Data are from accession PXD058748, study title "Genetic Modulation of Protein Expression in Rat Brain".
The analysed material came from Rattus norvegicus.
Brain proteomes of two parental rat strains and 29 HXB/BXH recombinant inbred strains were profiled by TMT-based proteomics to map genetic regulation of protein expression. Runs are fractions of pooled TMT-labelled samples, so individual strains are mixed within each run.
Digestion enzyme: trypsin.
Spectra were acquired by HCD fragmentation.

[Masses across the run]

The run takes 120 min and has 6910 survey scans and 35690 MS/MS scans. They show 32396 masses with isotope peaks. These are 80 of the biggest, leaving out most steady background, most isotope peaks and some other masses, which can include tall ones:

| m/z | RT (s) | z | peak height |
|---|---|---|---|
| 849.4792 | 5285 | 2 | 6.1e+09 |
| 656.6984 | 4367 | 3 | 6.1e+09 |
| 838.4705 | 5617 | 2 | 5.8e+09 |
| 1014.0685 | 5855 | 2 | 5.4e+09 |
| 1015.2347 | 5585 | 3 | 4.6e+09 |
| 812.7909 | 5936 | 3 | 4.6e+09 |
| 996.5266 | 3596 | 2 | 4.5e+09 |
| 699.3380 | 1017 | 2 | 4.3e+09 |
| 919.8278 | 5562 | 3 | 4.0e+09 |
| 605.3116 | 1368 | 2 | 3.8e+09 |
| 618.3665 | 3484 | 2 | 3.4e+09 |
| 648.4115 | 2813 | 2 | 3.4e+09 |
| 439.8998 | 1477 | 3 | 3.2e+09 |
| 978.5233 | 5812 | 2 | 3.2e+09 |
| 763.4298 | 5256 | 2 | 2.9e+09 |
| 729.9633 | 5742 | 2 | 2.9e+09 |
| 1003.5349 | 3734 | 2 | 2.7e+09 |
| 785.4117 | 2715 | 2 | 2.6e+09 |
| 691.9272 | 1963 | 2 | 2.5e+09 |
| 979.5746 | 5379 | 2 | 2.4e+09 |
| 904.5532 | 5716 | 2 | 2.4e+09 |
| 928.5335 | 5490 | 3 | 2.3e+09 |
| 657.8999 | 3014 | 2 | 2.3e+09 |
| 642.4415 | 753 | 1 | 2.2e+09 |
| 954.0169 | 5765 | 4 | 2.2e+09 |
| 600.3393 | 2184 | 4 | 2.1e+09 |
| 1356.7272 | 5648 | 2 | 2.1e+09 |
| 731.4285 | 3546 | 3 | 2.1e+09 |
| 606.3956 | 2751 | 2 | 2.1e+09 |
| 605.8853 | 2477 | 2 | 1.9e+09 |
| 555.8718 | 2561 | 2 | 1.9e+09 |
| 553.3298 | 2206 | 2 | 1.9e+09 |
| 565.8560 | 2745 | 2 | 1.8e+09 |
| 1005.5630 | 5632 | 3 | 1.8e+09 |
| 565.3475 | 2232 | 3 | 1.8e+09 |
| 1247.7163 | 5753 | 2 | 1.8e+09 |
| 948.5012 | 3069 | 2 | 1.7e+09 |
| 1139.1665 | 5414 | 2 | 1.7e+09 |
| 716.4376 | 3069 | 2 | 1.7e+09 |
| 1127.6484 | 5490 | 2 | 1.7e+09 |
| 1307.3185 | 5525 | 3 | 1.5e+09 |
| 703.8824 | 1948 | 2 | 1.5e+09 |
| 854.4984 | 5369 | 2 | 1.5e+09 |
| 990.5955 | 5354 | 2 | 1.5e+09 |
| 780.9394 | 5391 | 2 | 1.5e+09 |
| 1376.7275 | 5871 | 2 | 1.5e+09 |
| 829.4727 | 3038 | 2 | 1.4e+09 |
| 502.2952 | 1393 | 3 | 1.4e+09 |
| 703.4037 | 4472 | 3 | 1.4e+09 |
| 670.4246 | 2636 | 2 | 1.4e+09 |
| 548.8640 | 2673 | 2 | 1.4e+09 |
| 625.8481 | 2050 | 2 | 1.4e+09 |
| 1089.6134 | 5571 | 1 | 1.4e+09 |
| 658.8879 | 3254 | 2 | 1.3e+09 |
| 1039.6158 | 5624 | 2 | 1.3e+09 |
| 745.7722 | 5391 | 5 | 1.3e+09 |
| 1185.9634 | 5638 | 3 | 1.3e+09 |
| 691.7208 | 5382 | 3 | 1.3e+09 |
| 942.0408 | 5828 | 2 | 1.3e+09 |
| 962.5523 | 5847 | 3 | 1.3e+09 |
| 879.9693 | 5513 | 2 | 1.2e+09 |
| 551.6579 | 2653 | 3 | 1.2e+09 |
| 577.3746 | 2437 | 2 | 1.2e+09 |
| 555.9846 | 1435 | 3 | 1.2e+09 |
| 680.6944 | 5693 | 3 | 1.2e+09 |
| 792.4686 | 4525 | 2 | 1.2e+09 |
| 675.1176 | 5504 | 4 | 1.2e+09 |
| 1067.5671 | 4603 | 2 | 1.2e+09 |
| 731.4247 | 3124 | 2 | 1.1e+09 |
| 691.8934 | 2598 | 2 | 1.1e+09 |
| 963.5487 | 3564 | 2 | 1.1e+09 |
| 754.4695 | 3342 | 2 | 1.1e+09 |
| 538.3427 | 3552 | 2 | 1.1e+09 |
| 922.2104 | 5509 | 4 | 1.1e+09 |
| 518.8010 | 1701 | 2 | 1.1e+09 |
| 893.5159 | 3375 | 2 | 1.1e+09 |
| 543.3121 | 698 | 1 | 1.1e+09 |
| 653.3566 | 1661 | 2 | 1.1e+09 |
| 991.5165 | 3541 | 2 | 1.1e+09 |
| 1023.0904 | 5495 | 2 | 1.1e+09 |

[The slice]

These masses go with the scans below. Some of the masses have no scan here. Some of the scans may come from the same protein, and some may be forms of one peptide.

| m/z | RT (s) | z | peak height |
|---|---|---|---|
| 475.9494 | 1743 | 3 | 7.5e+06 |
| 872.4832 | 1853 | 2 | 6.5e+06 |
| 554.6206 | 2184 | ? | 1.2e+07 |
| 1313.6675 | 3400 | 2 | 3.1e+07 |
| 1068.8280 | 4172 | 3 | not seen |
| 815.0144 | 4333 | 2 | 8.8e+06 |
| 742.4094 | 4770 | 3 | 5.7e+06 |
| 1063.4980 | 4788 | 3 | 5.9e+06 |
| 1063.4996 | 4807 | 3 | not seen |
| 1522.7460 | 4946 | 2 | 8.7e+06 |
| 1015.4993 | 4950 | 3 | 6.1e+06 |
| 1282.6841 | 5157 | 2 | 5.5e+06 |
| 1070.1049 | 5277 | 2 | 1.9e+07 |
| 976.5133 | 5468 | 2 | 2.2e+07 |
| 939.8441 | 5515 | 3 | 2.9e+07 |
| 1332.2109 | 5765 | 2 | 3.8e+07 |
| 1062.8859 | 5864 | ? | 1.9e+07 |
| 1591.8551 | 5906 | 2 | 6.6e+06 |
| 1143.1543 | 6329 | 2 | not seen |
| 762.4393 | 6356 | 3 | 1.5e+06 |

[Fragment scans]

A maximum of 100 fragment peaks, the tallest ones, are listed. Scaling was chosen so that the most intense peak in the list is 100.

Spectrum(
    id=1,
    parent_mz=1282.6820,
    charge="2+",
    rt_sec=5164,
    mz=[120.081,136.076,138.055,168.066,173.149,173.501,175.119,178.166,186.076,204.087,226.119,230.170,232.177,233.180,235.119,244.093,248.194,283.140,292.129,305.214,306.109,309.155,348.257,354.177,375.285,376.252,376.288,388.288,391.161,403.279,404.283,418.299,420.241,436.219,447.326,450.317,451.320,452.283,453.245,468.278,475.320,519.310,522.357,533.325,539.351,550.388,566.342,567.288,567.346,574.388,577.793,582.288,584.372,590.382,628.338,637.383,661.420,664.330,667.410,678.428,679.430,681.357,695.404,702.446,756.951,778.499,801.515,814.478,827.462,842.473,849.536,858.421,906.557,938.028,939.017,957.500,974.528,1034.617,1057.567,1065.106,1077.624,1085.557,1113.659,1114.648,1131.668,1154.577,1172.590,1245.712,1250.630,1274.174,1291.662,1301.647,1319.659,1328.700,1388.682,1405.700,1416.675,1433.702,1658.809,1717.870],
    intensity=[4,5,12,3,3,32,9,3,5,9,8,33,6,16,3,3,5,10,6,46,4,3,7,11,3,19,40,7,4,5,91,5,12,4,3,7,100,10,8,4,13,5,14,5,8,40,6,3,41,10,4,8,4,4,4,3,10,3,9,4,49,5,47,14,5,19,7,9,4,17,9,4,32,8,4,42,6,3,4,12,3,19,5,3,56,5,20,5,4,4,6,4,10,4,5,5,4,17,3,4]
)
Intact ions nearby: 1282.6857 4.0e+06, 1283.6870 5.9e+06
Peaks accounted for:
451.320 y1
550.388 y2
679.430 y3
778.499 y4
849.536 y5
906.557 y6
1034.617 y7
1131.668 y8
566.342 y8^2
1245.712 y9
404.283 b1
567.346 b2
695.404 b3
842.473 b4
957.500 b5
1085.557 b6
1172.590 b7
1319.659 b8
1433.702 b9
1658.809 b11
661.420 y3-H2O
1113.659 y8-H2O
1114.648 y8-NH3
1154.577 b7-H2O
1301.647 b8-H2O
1416.675 b9-NH3
376.288 a1
539.351 a2
667.410 a3
814.478 a4
1057.567 a6
1291.662 a8
1405.700 a9
1274.174 precursor-NH3^2
226.119 internal PQ
244.093 internal DQ
283.140 internal PQG
292.129 internal YQ
354.177 internal PQGA
391.161 internal QFD
453.245 internal PQGAV
582.288 internal PQGAVE
120.081 F immonium
136.076 Y immonium
305.214 cleaved tag
Peptide call: [TMTpro]-VYQFDQSFNPQGAVEVK[TMTpro]
ID confidence: secure, 99%
Could also be: -
From: Leucine-rich repeat-containing protein 7 (Lrrc7, P70587)

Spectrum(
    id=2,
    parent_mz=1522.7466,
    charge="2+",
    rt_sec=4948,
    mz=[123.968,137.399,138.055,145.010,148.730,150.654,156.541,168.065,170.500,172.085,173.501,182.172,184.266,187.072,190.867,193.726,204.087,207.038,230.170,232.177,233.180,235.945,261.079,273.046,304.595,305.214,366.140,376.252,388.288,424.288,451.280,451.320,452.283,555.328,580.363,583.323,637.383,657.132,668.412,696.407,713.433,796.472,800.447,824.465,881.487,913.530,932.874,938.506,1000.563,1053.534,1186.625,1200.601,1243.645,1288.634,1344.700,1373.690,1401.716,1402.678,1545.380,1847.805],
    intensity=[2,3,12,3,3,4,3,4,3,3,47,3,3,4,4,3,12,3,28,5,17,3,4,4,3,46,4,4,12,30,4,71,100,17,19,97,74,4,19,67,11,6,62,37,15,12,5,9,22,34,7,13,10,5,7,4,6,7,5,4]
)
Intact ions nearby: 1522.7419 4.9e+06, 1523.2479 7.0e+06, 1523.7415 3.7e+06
Peaks accounted for:
451.320 y1
580.363 y2
637.383 y3
800.447 y4
913.530 y5
1000.563 y6
1186.625 y8
1243.645 y9
1344.700 y10
1401.716 y11
452.283 b1
583.323 b2
696.407 b3
824.465 b4
881.487 b5
938.506 b6
1053.534 b7
1200.601 b8
424.288 a1
555.328 a2
668.412 a3
796.472 a4
187.072 internal GE
305.214 cleaved tag
Peptide call: [TMTpro]-FMIQGGDFSNQNGTGGESIYGEK[TMTpro]
ID confidence: secure, 99%
Could also be: -
From: Peptidyl-prolyl cis-trans isomerase D (Ppid, Q6DGG0)

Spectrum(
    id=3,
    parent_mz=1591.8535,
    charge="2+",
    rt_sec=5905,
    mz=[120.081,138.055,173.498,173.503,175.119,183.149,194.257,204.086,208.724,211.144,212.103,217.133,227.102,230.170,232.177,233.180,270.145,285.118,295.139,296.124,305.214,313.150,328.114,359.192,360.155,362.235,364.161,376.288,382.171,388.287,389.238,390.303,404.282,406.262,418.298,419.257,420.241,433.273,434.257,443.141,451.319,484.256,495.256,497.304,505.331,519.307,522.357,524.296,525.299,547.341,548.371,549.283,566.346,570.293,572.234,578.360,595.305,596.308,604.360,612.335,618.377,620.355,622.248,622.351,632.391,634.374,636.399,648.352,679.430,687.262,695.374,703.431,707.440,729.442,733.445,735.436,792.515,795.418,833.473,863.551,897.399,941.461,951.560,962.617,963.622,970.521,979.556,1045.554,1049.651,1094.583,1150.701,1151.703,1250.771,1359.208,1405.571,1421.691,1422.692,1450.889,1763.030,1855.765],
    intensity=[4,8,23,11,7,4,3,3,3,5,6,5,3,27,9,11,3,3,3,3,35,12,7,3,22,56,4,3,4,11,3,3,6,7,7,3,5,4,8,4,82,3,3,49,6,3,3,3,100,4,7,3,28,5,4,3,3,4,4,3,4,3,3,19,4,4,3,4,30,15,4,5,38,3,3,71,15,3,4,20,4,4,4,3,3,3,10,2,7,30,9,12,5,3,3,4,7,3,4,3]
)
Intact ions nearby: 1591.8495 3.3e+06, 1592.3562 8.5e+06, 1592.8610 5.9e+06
Peaks accounted for:
451.319 y1
566.346 y2
679.430 y3
792.515 y4
863.551 y5
962.617 y6
1049.651 y7
1150.701 y8
362.235 b1
525.299 b2
622.351 b3
735.436 b4
979.556 b6
1094.583 b7
1421.691 b10
497.304 a2
707.440 a4
951.560 a6
183.149 internal PL-CO
211.144 internal PL
212.103 internal PN
295.139 internal PNT-H2O
313.150 internal PNT
328.114 internal DPD
359.192 internal TSVA
360.155 internal PFD
443.141 internal DPDD
570.293 internal PLPFD
572.234 internal PFDPD
612.335 internal PNTSLV
687.262 internal PFDPDD
120.081 F immonium
305.214 cleaved tag
963.622 y6 13C
Peptide call: [TMTpro]-GYPLPFDPDDPNTSLVTSVAILDK[TMTpro]
ID confidence: secure, 99%
Could also be: -
From: Membrane-associated guanylate kinase, WW and PDZ domain-containing protein 1 (Magi1, Q4L1J4)

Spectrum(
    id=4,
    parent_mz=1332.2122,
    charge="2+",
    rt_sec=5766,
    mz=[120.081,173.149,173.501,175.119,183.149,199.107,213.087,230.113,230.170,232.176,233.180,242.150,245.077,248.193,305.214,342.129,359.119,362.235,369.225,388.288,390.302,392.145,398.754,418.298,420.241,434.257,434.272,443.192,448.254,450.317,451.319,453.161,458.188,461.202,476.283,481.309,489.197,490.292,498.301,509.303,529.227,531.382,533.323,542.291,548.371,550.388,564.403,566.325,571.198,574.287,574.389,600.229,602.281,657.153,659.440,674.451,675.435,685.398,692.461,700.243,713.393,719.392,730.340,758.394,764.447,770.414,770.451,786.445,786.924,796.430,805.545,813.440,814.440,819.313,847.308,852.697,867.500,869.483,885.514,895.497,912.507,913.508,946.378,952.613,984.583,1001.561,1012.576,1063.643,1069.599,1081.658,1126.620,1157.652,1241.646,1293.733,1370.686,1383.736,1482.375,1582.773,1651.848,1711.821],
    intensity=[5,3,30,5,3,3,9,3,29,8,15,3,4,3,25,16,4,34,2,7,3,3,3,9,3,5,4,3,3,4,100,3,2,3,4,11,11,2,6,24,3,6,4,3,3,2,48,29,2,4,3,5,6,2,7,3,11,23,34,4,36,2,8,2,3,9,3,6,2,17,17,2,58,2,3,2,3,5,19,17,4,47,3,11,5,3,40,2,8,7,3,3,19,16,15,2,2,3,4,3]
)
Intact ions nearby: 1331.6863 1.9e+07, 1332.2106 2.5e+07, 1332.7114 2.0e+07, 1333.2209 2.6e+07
Peaks accounted for:
451.319 y1
564.403 y2
692.461 y3
805.545 y4
952.613 y5
1081.658 y6
1293.733 y8
1651.848 y12
362.235 b1
509.303 b2
566.325 b3
713.393 b4
814.440 b5
913.508 b6
1012.576 b7
1069.599 b8
1126.620 b9
1241.646 b10
1370.686 b11
1582.773 b13
1711.821 b14
674.451 y3-H2O
675.435 y3-NH3
1063.643 y6-H2O
796.430 b5-H2O
895.497 b6-H2O
481.309 a2
685.398 a4
786.445 a5
885.514 a6
984.583 a7
213.087 internal PD
242.150 internal LQ
245.077 internal DE
342.129 internal DEP
359.119 internal GGDE
392.145 internal DEF
489.197 internal PDEF
602.281 internal PDEFL
730.340 internal PDEFLQ
120.081 F immonium
305.214 cleaved tag
Peptide call: [TMTpro]-GFGFTVVGGDEPDEFLQIK[TMTpro]
ID confidence: secure, 99%
Could also be: -
From: Membrane-associated guanylate kinase, WW and PDZ domain-containing protein 1 (Magi1, Q4L1J4)

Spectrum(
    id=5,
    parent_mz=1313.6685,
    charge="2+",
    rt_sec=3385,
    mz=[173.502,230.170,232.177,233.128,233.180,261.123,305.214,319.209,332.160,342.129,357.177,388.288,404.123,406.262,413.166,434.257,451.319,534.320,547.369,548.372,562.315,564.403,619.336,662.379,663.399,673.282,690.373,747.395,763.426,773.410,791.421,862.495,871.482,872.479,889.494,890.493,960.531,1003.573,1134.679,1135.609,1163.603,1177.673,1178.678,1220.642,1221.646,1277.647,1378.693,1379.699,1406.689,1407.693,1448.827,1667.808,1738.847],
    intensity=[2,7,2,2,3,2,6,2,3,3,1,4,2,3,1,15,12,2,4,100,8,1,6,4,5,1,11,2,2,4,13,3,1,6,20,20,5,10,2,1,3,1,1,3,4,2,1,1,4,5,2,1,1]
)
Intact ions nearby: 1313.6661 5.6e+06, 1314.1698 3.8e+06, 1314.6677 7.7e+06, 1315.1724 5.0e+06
Peaks accounted for:
451.319 y1
548.372 y2
663.399 y3
889.494 y5
960.531 y6
434.257 b1
562.315 b2
619.336 b3
690.373 b4
791.421 b5
890.493 b6
1003.573 b7
1163.603 b8
1277.647 b10
1406.689 b11
871.482 y5-H2O
773.410 b5-H2O
872.479 b6-H2O
406.262 a1
534.320 a2
662.379 a4
763.426 a5
862.495 a6
1135.609 a8
1378.693 a11
233.128 internal PY-CO
261.123 internal PY
332.160 internal PYA
342.129 internal PED
404.123 internal C[Carbamidomethyl]GGE
413.166 internal APED
673.282 internal PYAPED
305.214 cleaved tag
1379.699 a11 13C
1407.693 b11 13C
Peptide call: [TMTpro]-EQGATVLC[Carbamidomethyl]GGEPYAPEDPK[TMTpro]
ID confidence: secure, 99%
Could also be: -
From: 4-trimethylaminobutyraldehyde dehydrogenase (Aldh9a1, Q9JLJ3)

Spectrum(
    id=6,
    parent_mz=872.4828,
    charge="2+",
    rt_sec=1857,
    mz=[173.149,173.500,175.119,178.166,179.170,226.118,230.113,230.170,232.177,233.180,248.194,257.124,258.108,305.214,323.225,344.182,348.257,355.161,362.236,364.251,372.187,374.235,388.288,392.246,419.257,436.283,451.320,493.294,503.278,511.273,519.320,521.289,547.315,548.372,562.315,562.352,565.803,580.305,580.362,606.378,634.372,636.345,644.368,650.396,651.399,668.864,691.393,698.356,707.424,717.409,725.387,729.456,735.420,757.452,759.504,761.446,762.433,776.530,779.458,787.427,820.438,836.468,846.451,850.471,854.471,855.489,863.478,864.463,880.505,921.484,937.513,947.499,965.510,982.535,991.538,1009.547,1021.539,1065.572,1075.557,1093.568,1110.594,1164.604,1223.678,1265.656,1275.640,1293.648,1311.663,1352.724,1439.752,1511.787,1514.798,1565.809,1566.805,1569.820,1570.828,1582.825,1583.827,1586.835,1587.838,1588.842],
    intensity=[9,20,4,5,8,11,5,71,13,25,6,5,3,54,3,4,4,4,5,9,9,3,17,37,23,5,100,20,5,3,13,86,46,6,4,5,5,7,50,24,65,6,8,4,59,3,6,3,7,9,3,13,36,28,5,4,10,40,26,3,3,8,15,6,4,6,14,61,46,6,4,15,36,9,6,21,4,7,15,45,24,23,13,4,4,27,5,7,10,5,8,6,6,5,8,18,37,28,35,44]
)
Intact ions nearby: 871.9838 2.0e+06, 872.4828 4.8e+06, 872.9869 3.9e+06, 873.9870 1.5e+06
Peaks accounted for:
451.320 y1
580.362 y2
651.399 y3
779.458 y4
880.505 y5
1009.547 y6
1110.594 y7
1223.678 y8
1352.724 y9
392.246 b1
521.289 b2
634.372 b3
735.420 b4
864.463 b5
965.510 b6
1093.568 b7
1164.604 b8
1293.648 b9
562.352 y2-H2O
761.446 y4-H2O
762.433 y4-NH3
991.538 y6-H2O
503.278 b2-H2O
717.409 b4-H2O
846.451 b5-H2O
947.499 b6-H2O
1075.557 b7-H2O
1275.640 b9-H2O
364.251 a1
493.294 a2
606.378 a3
707.424 a4
836.468 a5
937.513 a6
1065.572 a7
1265.656 a9
863.478 precursor-H2O^2
230.113 internal TQ
344.182 internal ELT
305.214 cleaved tag
Peptide call: [TMTpro]-SELTETQAEK[TMTpro]
ID confidence: secure, 99%
Could also be: -
From: Golgi-associated PDZ and coiled-coil motif-containing protein (Gopc, A0A8I5ZTW6)

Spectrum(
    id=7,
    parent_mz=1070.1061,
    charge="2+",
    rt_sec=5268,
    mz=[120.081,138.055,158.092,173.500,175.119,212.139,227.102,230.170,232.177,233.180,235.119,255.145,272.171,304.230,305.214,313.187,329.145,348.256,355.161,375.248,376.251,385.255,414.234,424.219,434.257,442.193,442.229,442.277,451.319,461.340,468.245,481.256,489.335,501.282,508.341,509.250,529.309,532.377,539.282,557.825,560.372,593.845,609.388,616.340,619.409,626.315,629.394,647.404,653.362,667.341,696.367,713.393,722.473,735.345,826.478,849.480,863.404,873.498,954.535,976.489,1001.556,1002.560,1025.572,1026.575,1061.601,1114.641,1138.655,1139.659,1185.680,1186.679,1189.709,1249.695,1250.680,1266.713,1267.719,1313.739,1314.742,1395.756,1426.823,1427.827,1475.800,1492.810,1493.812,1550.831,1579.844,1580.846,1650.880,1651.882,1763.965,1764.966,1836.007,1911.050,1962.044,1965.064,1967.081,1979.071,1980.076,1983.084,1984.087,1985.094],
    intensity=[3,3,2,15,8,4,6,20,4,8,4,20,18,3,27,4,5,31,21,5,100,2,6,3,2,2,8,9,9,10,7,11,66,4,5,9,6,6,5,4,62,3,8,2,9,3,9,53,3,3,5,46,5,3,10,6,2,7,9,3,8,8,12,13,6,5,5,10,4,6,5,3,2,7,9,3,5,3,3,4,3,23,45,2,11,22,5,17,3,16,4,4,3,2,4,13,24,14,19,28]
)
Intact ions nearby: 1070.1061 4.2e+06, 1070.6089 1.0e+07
Peaks accounted for:
175.119 y1
272.171 y2
385.255 y3
442.277 y4
529.309 y5
616.340 y6
713.393 y7
826.478 y8
954.535 y9
1025.572 y10
1138.655 y11
1266.713 y12
1395.756 y13
1492.810 y14
1579.844 y15
1650.880 y16
1763.965 y17
376.251 b1
489.335 b2
560.372 b3
647.404 b4
873.498 b6
1001.556 b7
1114.641 b8
1185.680 b9
1313.739 b10
1426.823 b11
158.092 y1-NH3
255.145 y2-NH3
696.367 y7-NH3
1249.695 y12-NH3
629.394 b4-H2O
348.256 a1
461.340 a2
532.377 a3
619.409 a4
1061.601 precursor-NH3^2
227.102 internal PE
313.187 internal QLA
329.145 internal PSSG
355.161 internal PEQ
442.193 internal SPEQ
442.229 internal EQLA
468.245 internal PEQL
539.282 internal PEQLA
667.341 internal PEQLAQ
305.214 cleaved tag
1002.560 b7 13C
1026.575 y10 13C
1267.719 y12 13C
1314.742 b10 13C
1427.827 b11 13C
Peptide call: [TMTpro]-ALASPEQLAQLPSSGLPR
ID confidence: secure, 99%
Could also be: -
From: TSC22 domain family protein 4 (Tsc22d4, Q3B8N7)

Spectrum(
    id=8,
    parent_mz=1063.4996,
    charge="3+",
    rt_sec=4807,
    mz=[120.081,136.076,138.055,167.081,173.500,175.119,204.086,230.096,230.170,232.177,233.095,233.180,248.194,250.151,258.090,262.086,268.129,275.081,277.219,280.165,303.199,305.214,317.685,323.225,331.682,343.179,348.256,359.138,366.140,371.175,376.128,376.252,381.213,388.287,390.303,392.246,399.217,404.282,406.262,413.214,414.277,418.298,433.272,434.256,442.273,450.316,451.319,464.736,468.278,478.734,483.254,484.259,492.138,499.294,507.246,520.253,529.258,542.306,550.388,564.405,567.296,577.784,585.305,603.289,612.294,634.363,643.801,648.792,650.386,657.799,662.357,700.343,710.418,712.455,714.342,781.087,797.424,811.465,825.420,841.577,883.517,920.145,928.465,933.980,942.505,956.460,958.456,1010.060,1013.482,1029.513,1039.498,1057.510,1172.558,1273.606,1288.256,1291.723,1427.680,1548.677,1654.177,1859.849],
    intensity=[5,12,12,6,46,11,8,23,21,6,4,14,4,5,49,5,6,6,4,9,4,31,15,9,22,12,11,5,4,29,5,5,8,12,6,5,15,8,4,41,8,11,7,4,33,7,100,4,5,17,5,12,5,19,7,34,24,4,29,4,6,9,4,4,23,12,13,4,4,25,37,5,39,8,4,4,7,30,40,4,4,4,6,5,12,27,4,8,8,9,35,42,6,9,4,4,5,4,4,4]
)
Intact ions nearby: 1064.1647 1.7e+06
Peaks accounted for:
451.319 y1
550.388 y2
710.418 y3
811.465 y4
942.505 y5
1172.558 y7
1273.606 y8
442.273 b1
499.294 b2
250.151 b2^2
662.357 b3
331.682 b3^2
825.420 b4
413.214 b4^2
956.460 b5
478.734 b5^2
1057.510 b6
529.258 b6^2
577.784 b7^2
657.799 b8^2
1427.680 b9
714.342 b9^2
1039.498 b6-H2O
520.253 b6-H2O^2
648.792 b8-H2O^2
414.277 a1
634.363 a3
797.424 a4
928.465 a5
1029.513 a6
230.096 internal PC[Carbamidomethyl]-CO
233.095 internal MT
258.090 internal PC[Carbamidomethyl]
262.086 internal C[Carbamidomethyl]T
275.081 internal NC[Carbamidomethyl]
359.138 internal TPC[Carbamidomethyl]
371.175 internal PC[Carbamidomethyl]I
376.128 internal TNC[Carbamidomethyl]
484.259 internal PC[Carbamidomethyl]IL
492.138 internal C[Carbamidomethyl]TDD
585.305 internal PC[Carbamidomethyl]ILT
136.076 Y immonium
305.214 cleaved tag
Peptide call: [TMTpro]-HGYYMTPC[Carbamidomethyl]ILTNC[Carbamidomethyl]TDDMTC[Carbamidomethyl]VK[TMTpro]
ID confidence: secure, 99%
Could also be: -
From: 4-trimethylaminobutyraldehyde dehydrogenase (Aldh9a1, Q9JLJ3)

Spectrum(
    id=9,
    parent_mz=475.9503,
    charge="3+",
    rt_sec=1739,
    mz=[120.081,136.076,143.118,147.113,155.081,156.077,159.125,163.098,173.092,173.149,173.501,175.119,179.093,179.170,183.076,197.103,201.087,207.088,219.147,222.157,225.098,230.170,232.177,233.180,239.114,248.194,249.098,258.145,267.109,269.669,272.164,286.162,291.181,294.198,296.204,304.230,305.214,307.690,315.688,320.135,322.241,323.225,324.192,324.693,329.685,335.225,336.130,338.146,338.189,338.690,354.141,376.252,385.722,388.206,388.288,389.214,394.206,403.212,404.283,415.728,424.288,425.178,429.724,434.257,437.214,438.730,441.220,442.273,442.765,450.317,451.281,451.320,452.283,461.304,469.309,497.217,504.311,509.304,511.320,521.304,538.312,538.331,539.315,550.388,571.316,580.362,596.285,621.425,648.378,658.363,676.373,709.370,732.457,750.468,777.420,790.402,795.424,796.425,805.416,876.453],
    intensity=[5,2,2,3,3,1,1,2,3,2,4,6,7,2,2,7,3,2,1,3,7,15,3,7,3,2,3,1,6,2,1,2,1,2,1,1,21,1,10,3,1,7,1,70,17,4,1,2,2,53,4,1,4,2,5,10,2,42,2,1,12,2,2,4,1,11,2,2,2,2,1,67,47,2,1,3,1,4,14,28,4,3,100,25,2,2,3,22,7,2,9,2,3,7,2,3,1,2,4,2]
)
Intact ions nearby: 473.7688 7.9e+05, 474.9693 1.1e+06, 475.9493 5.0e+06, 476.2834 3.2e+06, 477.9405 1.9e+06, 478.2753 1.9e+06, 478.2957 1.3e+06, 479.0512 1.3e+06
Peaks accounted for:
451.320 y1
550.388 y2
621.425 y3
750.468 y4
434.257 b1
732.457 y4-H2O
305.214 cleaved tag
Peptide call: [TMTpro]-EEIEAVK[TMTpro]
ID confidence: uncertain, 55%
Could also be: [TMTpro]-EELEAVK[TMTpro] - uncertain, 40%
From: Guanine deaminase (Gda, Q9WTT6)

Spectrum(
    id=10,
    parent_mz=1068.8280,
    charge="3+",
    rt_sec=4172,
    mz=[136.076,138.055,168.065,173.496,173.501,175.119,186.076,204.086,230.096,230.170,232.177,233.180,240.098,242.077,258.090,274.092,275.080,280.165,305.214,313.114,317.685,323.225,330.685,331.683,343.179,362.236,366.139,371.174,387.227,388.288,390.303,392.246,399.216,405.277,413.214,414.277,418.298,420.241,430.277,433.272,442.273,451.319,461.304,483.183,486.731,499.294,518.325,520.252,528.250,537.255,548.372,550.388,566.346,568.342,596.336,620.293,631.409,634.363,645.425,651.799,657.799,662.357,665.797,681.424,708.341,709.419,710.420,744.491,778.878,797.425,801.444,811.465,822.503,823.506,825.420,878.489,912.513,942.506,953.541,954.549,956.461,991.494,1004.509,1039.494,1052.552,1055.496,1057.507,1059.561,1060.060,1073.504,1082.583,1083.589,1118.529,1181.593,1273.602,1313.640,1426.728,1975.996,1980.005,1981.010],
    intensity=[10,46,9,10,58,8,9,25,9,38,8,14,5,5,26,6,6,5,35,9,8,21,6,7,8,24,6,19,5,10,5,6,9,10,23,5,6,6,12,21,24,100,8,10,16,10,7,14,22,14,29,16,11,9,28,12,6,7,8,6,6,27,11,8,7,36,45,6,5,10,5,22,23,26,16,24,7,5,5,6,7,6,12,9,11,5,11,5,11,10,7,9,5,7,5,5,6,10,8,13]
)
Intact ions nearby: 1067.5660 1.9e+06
Relative to scan 8, this peptide measures about 15.99 Da heavier. The peaks in common include that scan's b4, b4^2, y1, y2, y3, y4, y5 and y8. Moved by the same mass, divided by the ion's charge: that scan's b5^2 to 486.731, b6 to 1073.504, b6^2 to 537.255, b8^2 to 665.797.
Peaks accounted for:
451.319 y1
550.388 y2
710.420 y3
811.465 y4
942.506 y5
1273.602 y8
442.273 b1
499.294 b2
662.357 b3
331.683 b3^2
825.420 b4
413.214 b4^2
486.731 b5^2
1073.504 b6
537.255 b6^2
665.797 b8^2
778.878 b10^2
1055.496 b6-H2O
528.250 b6-H2O^2
414.277 a1
634.363 a3
797.425 a4
371.174 internal PC[Carbamidomethyl]I
136.076 Y immonium
305.214 cleaved tag
Peptide call: [TMTpro]-HGYYM[Oxidation]TPC[Carbamidomethyl]ILTNC[Carbamidomethyl]TDDMTC[Carbamidomethyl]VK[TMTpro]
ID confidence: secure, 99%
Could also be: -
From: 4-trimethylaminobutyraldehyde dehydrogenase (Aldh9a1, Q9JLJ3)
Probably co-isolated: [TMTpro]-GAYLLMESSPSQDK[TMTpro] (2+), giving b2 433.272, y2 566.346, b3 596.336, b4 709.419, b5 822.503, y5 878.489, b6 953.541, y7 1052.552, b7 1082.583, y8 1181.593

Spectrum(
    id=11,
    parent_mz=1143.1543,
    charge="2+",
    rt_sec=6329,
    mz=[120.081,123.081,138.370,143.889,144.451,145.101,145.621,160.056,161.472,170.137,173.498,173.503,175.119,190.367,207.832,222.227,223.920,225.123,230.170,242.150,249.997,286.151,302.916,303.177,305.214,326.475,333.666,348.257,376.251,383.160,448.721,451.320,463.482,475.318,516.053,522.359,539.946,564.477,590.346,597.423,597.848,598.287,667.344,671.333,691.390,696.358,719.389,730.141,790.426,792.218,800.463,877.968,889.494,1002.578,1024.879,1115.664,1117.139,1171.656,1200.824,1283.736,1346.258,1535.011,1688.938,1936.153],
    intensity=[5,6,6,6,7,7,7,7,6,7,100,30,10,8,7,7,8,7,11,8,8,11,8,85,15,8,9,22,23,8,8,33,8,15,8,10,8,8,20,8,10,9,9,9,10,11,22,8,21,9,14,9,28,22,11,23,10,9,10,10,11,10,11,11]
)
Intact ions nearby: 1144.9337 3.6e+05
Peaks accounted for:
175.119 y1
303.177 y2
800.463 y7
1283.736 y11
376.251 b1
475.318 b2
590.346 b3
719.389 b4
790.426 b5
889.494 b6
1002.578 b7
1115.664 b8
286.151 y2-NH3
348.257 a1
691.390 a4
305.214 cleaved tag
Peptide call: [TMTpro]-AVDEAVILLQEIGVLDQR
ID confidence: secure, 99%
Could also be: -
From: ATP-dependent RNA helicase DHX30 (Dhx30, Q5BJS0)

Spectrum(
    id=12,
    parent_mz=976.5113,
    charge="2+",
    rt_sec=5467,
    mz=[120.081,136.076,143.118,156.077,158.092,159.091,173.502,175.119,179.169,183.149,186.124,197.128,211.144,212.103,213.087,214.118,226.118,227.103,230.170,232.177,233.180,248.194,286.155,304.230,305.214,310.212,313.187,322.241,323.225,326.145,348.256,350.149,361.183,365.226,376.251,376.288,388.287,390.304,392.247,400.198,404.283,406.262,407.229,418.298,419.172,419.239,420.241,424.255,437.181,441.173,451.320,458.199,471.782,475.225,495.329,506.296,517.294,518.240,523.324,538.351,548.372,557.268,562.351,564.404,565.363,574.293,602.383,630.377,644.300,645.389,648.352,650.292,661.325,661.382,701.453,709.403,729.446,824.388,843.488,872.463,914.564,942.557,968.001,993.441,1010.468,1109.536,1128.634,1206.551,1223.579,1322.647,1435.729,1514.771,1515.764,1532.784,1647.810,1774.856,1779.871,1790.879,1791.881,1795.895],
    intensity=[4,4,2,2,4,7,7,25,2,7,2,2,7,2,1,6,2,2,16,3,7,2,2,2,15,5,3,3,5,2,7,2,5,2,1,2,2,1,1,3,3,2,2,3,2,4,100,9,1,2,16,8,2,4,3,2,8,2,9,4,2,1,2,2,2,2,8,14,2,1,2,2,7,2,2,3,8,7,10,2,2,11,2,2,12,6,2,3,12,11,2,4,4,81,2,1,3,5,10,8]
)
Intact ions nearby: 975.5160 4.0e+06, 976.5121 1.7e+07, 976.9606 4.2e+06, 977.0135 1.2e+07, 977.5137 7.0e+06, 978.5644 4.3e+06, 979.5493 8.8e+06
Peaks accounted for:
175.119 y1
361.183 y3
475.225 y4
574.293 y5
661.325 y6
824.388 y7
1010.468 y8
1109.536 y9
1223.579 y10
1322.647 y11
1435.729 y12
1532.784 y13
420.241 b1
517.294 b2
630.377 b3
729.446 b4
843.488 b5
942.557 b6
1128.634 b7
158.092 y1-NH3
458.199 y4-NH3
557.268 y5-NH3
644.300 y6-NH3
993.441 y8-NH3
1206.551 y10-NH3
1514.771 y13-H2O
1515.764 y13-NH3
392.247 a1
602.383 a3
701.453 a4
914.564 a6
968.001 precursor-NH3^2
183.149 internal PI-CO
186.124 internal VN-CO
211.144 internal PI
214.118 internal VN
286.155 internal VW
310.212 internal PIV
313.187 internal VNV
350.149 internal WY
400.198 internal NVW
419.172 internal WYS-H2O
424.255 internal PIVN
437.181 internal WYS
523.324 internal PIVNV
709.403 internal PIVNVW
136.076 Y immonium
159.091 W immonium
305.214 cleaved tag
Peptide call: [TMTpro]-DPIVNVWYSVNGER
ID confidence: secure, 99%
Could also be: -
From: Eukaryotic translation initiation factor 3 subunit I (Eif3i, B0BNA7)

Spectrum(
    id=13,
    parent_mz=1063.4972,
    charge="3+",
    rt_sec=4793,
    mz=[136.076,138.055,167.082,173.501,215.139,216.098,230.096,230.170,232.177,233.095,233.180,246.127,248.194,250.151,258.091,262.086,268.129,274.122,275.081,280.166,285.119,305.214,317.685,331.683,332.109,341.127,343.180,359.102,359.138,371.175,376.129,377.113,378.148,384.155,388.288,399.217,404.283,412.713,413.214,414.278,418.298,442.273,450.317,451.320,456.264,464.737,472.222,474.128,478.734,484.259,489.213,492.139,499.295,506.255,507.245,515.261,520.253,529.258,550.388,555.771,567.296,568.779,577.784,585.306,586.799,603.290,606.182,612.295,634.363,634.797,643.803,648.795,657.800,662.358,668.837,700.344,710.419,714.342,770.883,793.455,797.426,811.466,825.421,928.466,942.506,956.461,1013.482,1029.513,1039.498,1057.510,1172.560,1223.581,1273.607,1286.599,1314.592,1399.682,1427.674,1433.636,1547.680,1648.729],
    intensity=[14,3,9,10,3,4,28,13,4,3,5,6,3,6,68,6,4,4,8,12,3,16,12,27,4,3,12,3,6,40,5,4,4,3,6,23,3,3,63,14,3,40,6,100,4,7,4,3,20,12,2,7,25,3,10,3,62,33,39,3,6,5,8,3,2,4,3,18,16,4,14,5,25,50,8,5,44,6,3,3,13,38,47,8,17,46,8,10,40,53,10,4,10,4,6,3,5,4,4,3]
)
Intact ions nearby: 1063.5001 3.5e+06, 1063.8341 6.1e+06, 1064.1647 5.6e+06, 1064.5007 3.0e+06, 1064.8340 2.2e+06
The same precursor as scan 8 and at about the same time. The peaks in common include that scan's b9^2, y1, y2, y3, y4, y5, y7 and y8.
Peaks accounted for:
451.320 y1
550.388 y2
710.419 y3
811.466 y4
942.506 y5
1172.560 y7
1273.607 y8
1433.636 y9
1547.680 y10
1648.729 y11
442.273 b1
499.295 b2
250.151 b2^2
662.358 b3
331.683 b3^2
825.421 b4
413.214 b4^2
956.461 b5
478.734 b5^2
1057.510 b6
529.258 b6^2
577.784 b7^2
1314.592 b8
657.800 b8^2
1427.674 b9
714.342 b9^2
770.883 b10^2
793.455 y4-H2O
1039.498 b6-H2O
520.253 b6-H2O^2
568.779 b7-H2O^2
648.795 b8-H2O^2
414.278 a1
634.363 a3
797.426 a4
928.466 a5
1029.513 a6
1286.599 a8
1399.682 a9
215.139 internal LT
216.098 internal TN
230.096 internal PC[Carbamidomethyl]-CO
233.095 internal MT
246.127 internal C[Carbamidomethyl]I-CO
258.091 internal PC[Carbamidomethyl]
262.086 internal C[Carbamidomethyl]T
274.122 internal C[Carbamidomethyl]I
275.081 internal NC[Carbamidomethyl]
332.109 internal TDD
341.127 internal TPC[Carbamidomethyl]-H2O
359.102 internal C[Carbamidomethyl]TD-H2O
359.138 internal TPC[Carbamidomethyl]
371.175 internal PC[Carbamidomethyl]I
376.129 internal TNC[Carbamidomethyl]
377.113 internal C[Carbamidomethyl]TD
384.155 internal GYY
472.222 internal TPC[Carbamidomethyl]I
484.259 internal PC[Carbamidomethyl]IL
489.213 internal LTNC[Carbamidomethyl]
492.139 internal C[Carbamidomethyl]TDD
585.306 internal PC[Carbamidomethyl]ILT
136.076 Y immonium
305.214 cleaved tag
Peptide call: [TMTpro]-HGYYMTPC[Carbamidomethyl]ILTNC[Carbamidomethyl]TDDMTC[Carbamidomethyl]VK[TMTpro]
ID confidence: secure, 99%
Could also be: -
From: 4-trimethylaminobutyraldehyde dehydrogenase (Aldh9a1, Q9JLJ3)

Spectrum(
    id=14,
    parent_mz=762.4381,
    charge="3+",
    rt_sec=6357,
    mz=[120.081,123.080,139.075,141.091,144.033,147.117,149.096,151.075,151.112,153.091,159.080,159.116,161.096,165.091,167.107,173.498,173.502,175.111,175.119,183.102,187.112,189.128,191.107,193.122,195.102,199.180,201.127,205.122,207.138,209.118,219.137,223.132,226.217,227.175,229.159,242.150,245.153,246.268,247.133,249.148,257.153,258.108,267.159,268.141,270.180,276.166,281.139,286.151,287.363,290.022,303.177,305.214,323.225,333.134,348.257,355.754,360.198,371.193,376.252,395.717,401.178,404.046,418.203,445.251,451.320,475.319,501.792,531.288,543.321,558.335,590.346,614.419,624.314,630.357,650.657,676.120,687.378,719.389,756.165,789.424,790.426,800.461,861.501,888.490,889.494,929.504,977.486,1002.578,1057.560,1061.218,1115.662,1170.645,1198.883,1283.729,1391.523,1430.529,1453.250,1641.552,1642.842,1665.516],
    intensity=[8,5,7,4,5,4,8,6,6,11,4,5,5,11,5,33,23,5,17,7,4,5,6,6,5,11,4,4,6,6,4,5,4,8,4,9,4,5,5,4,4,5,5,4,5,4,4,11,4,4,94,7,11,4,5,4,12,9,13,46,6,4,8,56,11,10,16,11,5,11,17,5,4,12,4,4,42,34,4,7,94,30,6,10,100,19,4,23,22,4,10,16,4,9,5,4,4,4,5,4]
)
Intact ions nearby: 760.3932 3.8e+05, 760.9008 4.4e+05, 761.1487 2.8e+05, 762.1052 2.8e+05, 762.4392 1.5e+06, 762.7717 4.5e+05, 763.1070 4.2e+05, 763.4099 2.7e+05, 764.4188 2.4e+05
The same neutral mass as scan 11, at another charge and at about the same time. Shared peaks include scan 11's b5, b6, b7, b8, y1, y2, y7 and y11.
Peaks accounted for:
175.119 y1
303.177 y2
418.203 y3
531.288 y4
630.357 y5
687.378 y6
800.461 y7
929.504 y8
1057.560 y9
1170.645 y10
1283.729 y11
376.252 b1
475.319 b2
590.346 b3
719.389 b4
790.426 b5
889.494 b6
1002.578 b7
1115.662 b8
286.151 y2-NH3
401.178 y3-NH3
348.257 a1
861.501 a6
199.180 internal IL-CO
227.175 internal IL
242.150 internal LQ
258.108 internal QE
270.180 internal IGV
371.193 internal LQE
305.214 cleaved tag
Peptide call: [TMTpro]-AVDEAVILLQEIGVLDQR
ID confidence: secure, 99%
Could also be: -
From: ATP-dependent RNA helicase DHX30 (Dhx30, Q5BJS0)

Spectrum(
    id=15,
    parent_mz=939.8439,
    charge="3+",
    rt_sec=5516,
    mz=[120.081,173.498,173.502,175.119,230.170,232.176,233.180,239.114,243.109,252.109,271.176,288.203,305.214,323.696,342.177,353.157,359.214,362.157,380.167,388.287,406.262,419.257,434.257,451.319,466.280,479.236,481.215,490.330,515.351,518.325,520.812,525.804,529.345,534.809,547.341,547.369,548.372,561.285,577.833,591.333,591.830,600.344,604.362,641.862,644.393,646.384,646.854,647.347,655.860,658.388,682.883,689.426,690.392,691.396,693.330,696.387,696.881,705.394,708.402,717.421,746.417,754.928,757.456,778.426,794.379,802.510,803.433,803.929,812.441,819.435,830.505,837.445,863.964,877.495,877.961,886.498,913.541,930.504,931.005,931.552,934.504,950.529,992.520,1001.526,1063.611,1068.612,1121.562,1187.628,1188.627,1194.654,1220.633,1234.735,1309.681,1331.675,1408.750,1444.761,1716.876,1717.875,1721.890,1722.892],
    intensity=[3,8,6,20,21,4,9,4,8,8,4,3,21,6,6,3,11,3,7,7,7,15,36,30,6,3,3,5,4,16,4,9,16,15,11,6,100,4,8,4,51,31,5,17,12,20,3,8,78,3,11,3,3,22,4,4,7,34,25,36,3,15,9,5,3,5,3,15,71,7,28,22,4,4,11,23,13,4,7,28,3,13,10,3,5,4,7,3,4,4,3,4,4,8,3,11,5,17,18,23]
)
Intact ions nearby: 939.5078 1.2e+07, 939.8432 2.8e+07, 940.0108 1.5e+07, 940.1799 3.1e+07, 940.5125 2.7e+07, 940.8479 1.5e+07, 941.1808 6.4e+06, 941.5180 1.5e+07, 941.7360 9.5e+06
Peaks accounted for:
451.319 y1
548.372 y2
708.402 y3
837.445 y4
950.529 y5
1063.611 y6
1194.654 y7
1309.681 y8
1408.750 y9
419.257 b1
518.325 b2
646.384 b3
717.421 b4
830.505 b5
931.552 b6
1068.612 b7
534.809 b7^2
591.830 b8^2
655.860 b9^2
705.394 b10^2
754.928 b11^2
812.441 b12^2
877.961 b13^2
934.504 b14^2
690.392 y3-H2O
819.435 y4-H2O
913.541 b6-H2O
525.804 b7-H2O^2
646.854 b9-H2O^2
647.347 b9-NH3^2
696.387 b10-H2O^2
696.881 b10-NH3^2
746.417 b11-NH3^2
803.433 b12-H2O^2
803.929 b12-NH3^2
490.330 a2
689.426 a4
802.510 a5
239.114 internal TH
243.109 internal NQ
252.109 internal HN
342.177 internal NQV
353.157 internal THN
380.167 internal HNQ
479.236 internal HNQV
481.215 internal THNQ
305.214 cleaved tag
Peptide call: [TMTpro]-NVQALTHNQVVDMLIEC[Carbamidomethyl]PK[TMTpro]
ID confidence: secure, 99%
Could also be: -
From: Membrane-associated guanylate kinase, WW and PDZ domain-containing protein 1 (Magi1, Q4L1J4)
Probably co-isolated: [TMTpro]-ELGSSVDEVEQLIR (2+), giving y1 175.119, y2 288.203, y4 529.345, b2 547.341, b3 604.362, y5 658.388, b4 691.396, y6 757.456, b5 778.426, b6 877.495, y7 886.498, b7 992.520, y8 1001.526, b8 1121.562, y10 1187.628, b9 1220.633, y12 1331.675, y13 1444.761

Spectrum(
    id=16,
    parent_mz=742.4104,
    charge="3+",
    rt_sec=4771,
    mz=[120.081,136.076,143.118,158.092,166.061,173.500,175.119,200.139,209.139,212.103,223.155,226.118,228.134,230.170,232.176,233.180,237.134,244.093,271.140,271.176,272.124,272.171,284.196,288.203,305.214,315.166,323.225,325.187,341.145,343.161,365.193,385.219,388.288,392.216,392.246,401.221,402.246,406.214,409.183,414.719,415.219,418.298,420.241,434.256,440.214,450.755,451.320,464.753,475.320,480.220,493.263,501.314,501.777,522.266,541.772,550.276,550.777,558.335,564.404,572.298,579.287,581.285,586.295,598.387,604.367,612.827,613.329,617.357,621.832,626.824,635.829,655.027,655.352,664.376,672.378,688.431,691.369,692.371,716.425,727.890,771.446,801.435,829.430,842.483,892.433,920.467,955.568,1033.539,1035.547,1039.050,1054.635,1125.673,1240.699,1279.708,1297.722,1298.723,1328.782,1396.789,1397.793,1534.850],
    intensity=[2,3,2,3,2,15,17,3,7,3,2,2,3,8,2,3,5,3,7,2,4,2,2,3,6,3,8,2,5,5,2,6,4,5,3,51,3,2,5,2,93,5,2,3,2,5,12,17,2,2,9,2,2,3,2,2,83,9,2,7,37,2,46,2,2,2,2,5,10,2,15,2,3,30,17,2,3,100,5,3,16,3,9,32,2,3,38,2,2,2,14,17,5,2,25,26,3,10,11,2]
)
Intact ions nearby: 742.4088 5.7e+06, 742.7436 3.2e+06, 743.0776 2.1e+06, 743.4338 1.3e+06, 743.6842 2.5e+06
Peaks accounted for:
175.119 y1
288.203 y2
402.246 y3
501.314 y4
558.335 y5
672.378 y6
771.446 y7
842.483 y8
955.568 y9
1054.635 y10
1125.673 y11
1240.699 y12
1297.722 y13
1396.789 y14
522.266 b2
579.287 b3
692.371 b4
829.430 b5
415.219 b5^2
464.753 b6^2
493.263 b7^2
550.777 b8^2
586.295 b9^2
635.829 b10^2
727.890 b12^2
158.092 y1-NH3
271.176 y2-NH3
385.219 y3-NH3
655.352 y6-NH3
1279.708 y13-H2O
406.214 b5-H2O^2
541.772 b8-H2O^2
626.824 b10-H2O^2
664.376 a4
801.435 a5
200.139 internal NL-CO
209.139 internal HV-CO
228.134 internal NL
237.134 internal HV
244.093 internal GDA
271.140 internal VNG
272.124 internal VGD
284.196 internal AVL
343.161 internal VGDA
365.193 internal GGLH
409.183 internal HVGD
305.214 cleaved tag
1298.723 y13 13C
1397.793 y14 13C
Peptide call: [TMTpro]-C[Carbamidomethyl]GGLHVGDAVLAVNGVNLR
ID confidence: secure, 99%
Could also be: -
From: Golgi-associated PDZ and coiled-coil motif-containing protein (Gopc, A0A8I5ZTW6)

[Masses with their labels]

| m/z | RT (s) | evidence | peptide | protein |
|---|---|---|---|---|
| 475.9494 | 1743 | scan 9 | [TMTpro]-EEIEAVK[TMTpro] (I or L uncertain) | Gda |
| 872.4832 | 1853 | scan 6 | [TMTpro]-SELTETQAEK[TMTpro] | Gopc |
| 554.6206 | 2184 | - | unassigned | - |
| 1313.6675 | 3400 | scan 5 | [TMTpro]-EQGATVLC[Carbamidomethyl]GGEPYAPEDPK[TMTpro] | Aldh9a1 |
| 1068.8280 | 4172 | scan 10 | [TMTpro]-HGYYM[Oxidation]TPC[Carbamidomethyl]ILTNC[Carbamidomethyl]TDDMTC[Carbamidomethyl]VK[TMTpro] | Aldh9a1 |
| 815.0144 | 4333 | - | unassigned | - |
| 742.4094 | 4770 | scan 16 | [TMTpro]-C[Carbamidomethyl]GGLHVGDAVLAVNGVNLR | Gopc |
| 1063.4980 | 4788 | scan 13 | [TMTpro]-HGYYMTPC[Carbamidomethyl]ILTNC[Carbamidomethyl]TDDMTC[Carbamidomethyl]VK[TMTpro] | Aldh9a1 |
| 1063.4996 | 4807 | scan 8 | [TMTpro]-HGYYMTPC[Carbamidomethyl]ILTNC[Carbamidomethyl]TDDMTC[Carbamidomethyl]VK[TMTpro] | Aldh9a1 |
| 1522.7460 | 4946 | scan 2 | [TMTpro]-FMIQGGDFSNQNGTGGESIYGEK[TMTpro] | Ppid |
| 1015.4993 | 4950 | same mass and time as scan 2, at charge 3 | [TMTpro]-FMIQGGDFSNQNGTGGESIYGEK[TMTpro] | Ppid |
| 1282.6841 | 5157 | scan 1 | [TMTpro]-VYQFDQSFNPQGAVEVK[TMTpro] | Lrrc7 |
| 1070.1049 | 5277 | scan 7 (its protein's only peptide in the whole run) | [TMTpro]-ALASPEQLAQLPSSGLPR | Tsc22d4 (rests on one peptide) |
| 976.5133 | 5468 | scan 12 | [TMTpro]-DPIVNVWYSVNGER | Eif3i |
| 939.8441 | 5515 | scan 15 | [TMTpro]-NVQALTHNQVVDMLIEC[Carbamidomethyl]PK[TMTpro] | Magi1 |
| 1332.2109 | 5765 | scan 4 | [TMTpro]-GFGFTVVGGDEPDEFLQIK[TMTpro] | Magi1 |
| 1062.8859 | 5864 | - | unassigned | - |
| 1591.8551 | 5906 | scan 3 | [TMTpro]-GYPLPFDPDDPNTSLVTSVAILDK[TMTpro] | Magi1 |
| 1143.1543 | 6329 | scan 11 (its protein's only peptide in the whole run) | [TMTpro]-AVDEAVILLQEIGVLDQR | Dhx30 (rests on one peptide) |
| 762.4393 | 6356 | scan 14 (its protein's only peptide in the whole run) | [TMTpro]-AVDEAVILLQEIGVLDQR | Dhx30 (rests on one peptide) |

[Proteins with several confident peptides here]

- Scans 3, 4 and 15: 3 peptides of Membrane-associated guanylate kinase, WW and PDZ domain-containing protein 1 (Magi1, Q4L1J4). These scans cover residues 480-498, 554-577 and 692-710 of its 1255 residues.
- Scans 5, 8, 10 and 13: 2 peptides of 4-trimethylaminobutyraldehyde dehydrogenase (Aldh9a1, Q9JLJ3). These scans cover residues 348-366 and 369-389 of its 494 residues.
- Scans 6 and 16: 2 peptides of Golgi-associated PDZ and coiled-coil motif-containing protein (Gopc, A0A8I5ZTW6). These scans cover residues 104-113 and 328-346 of its 463 residues.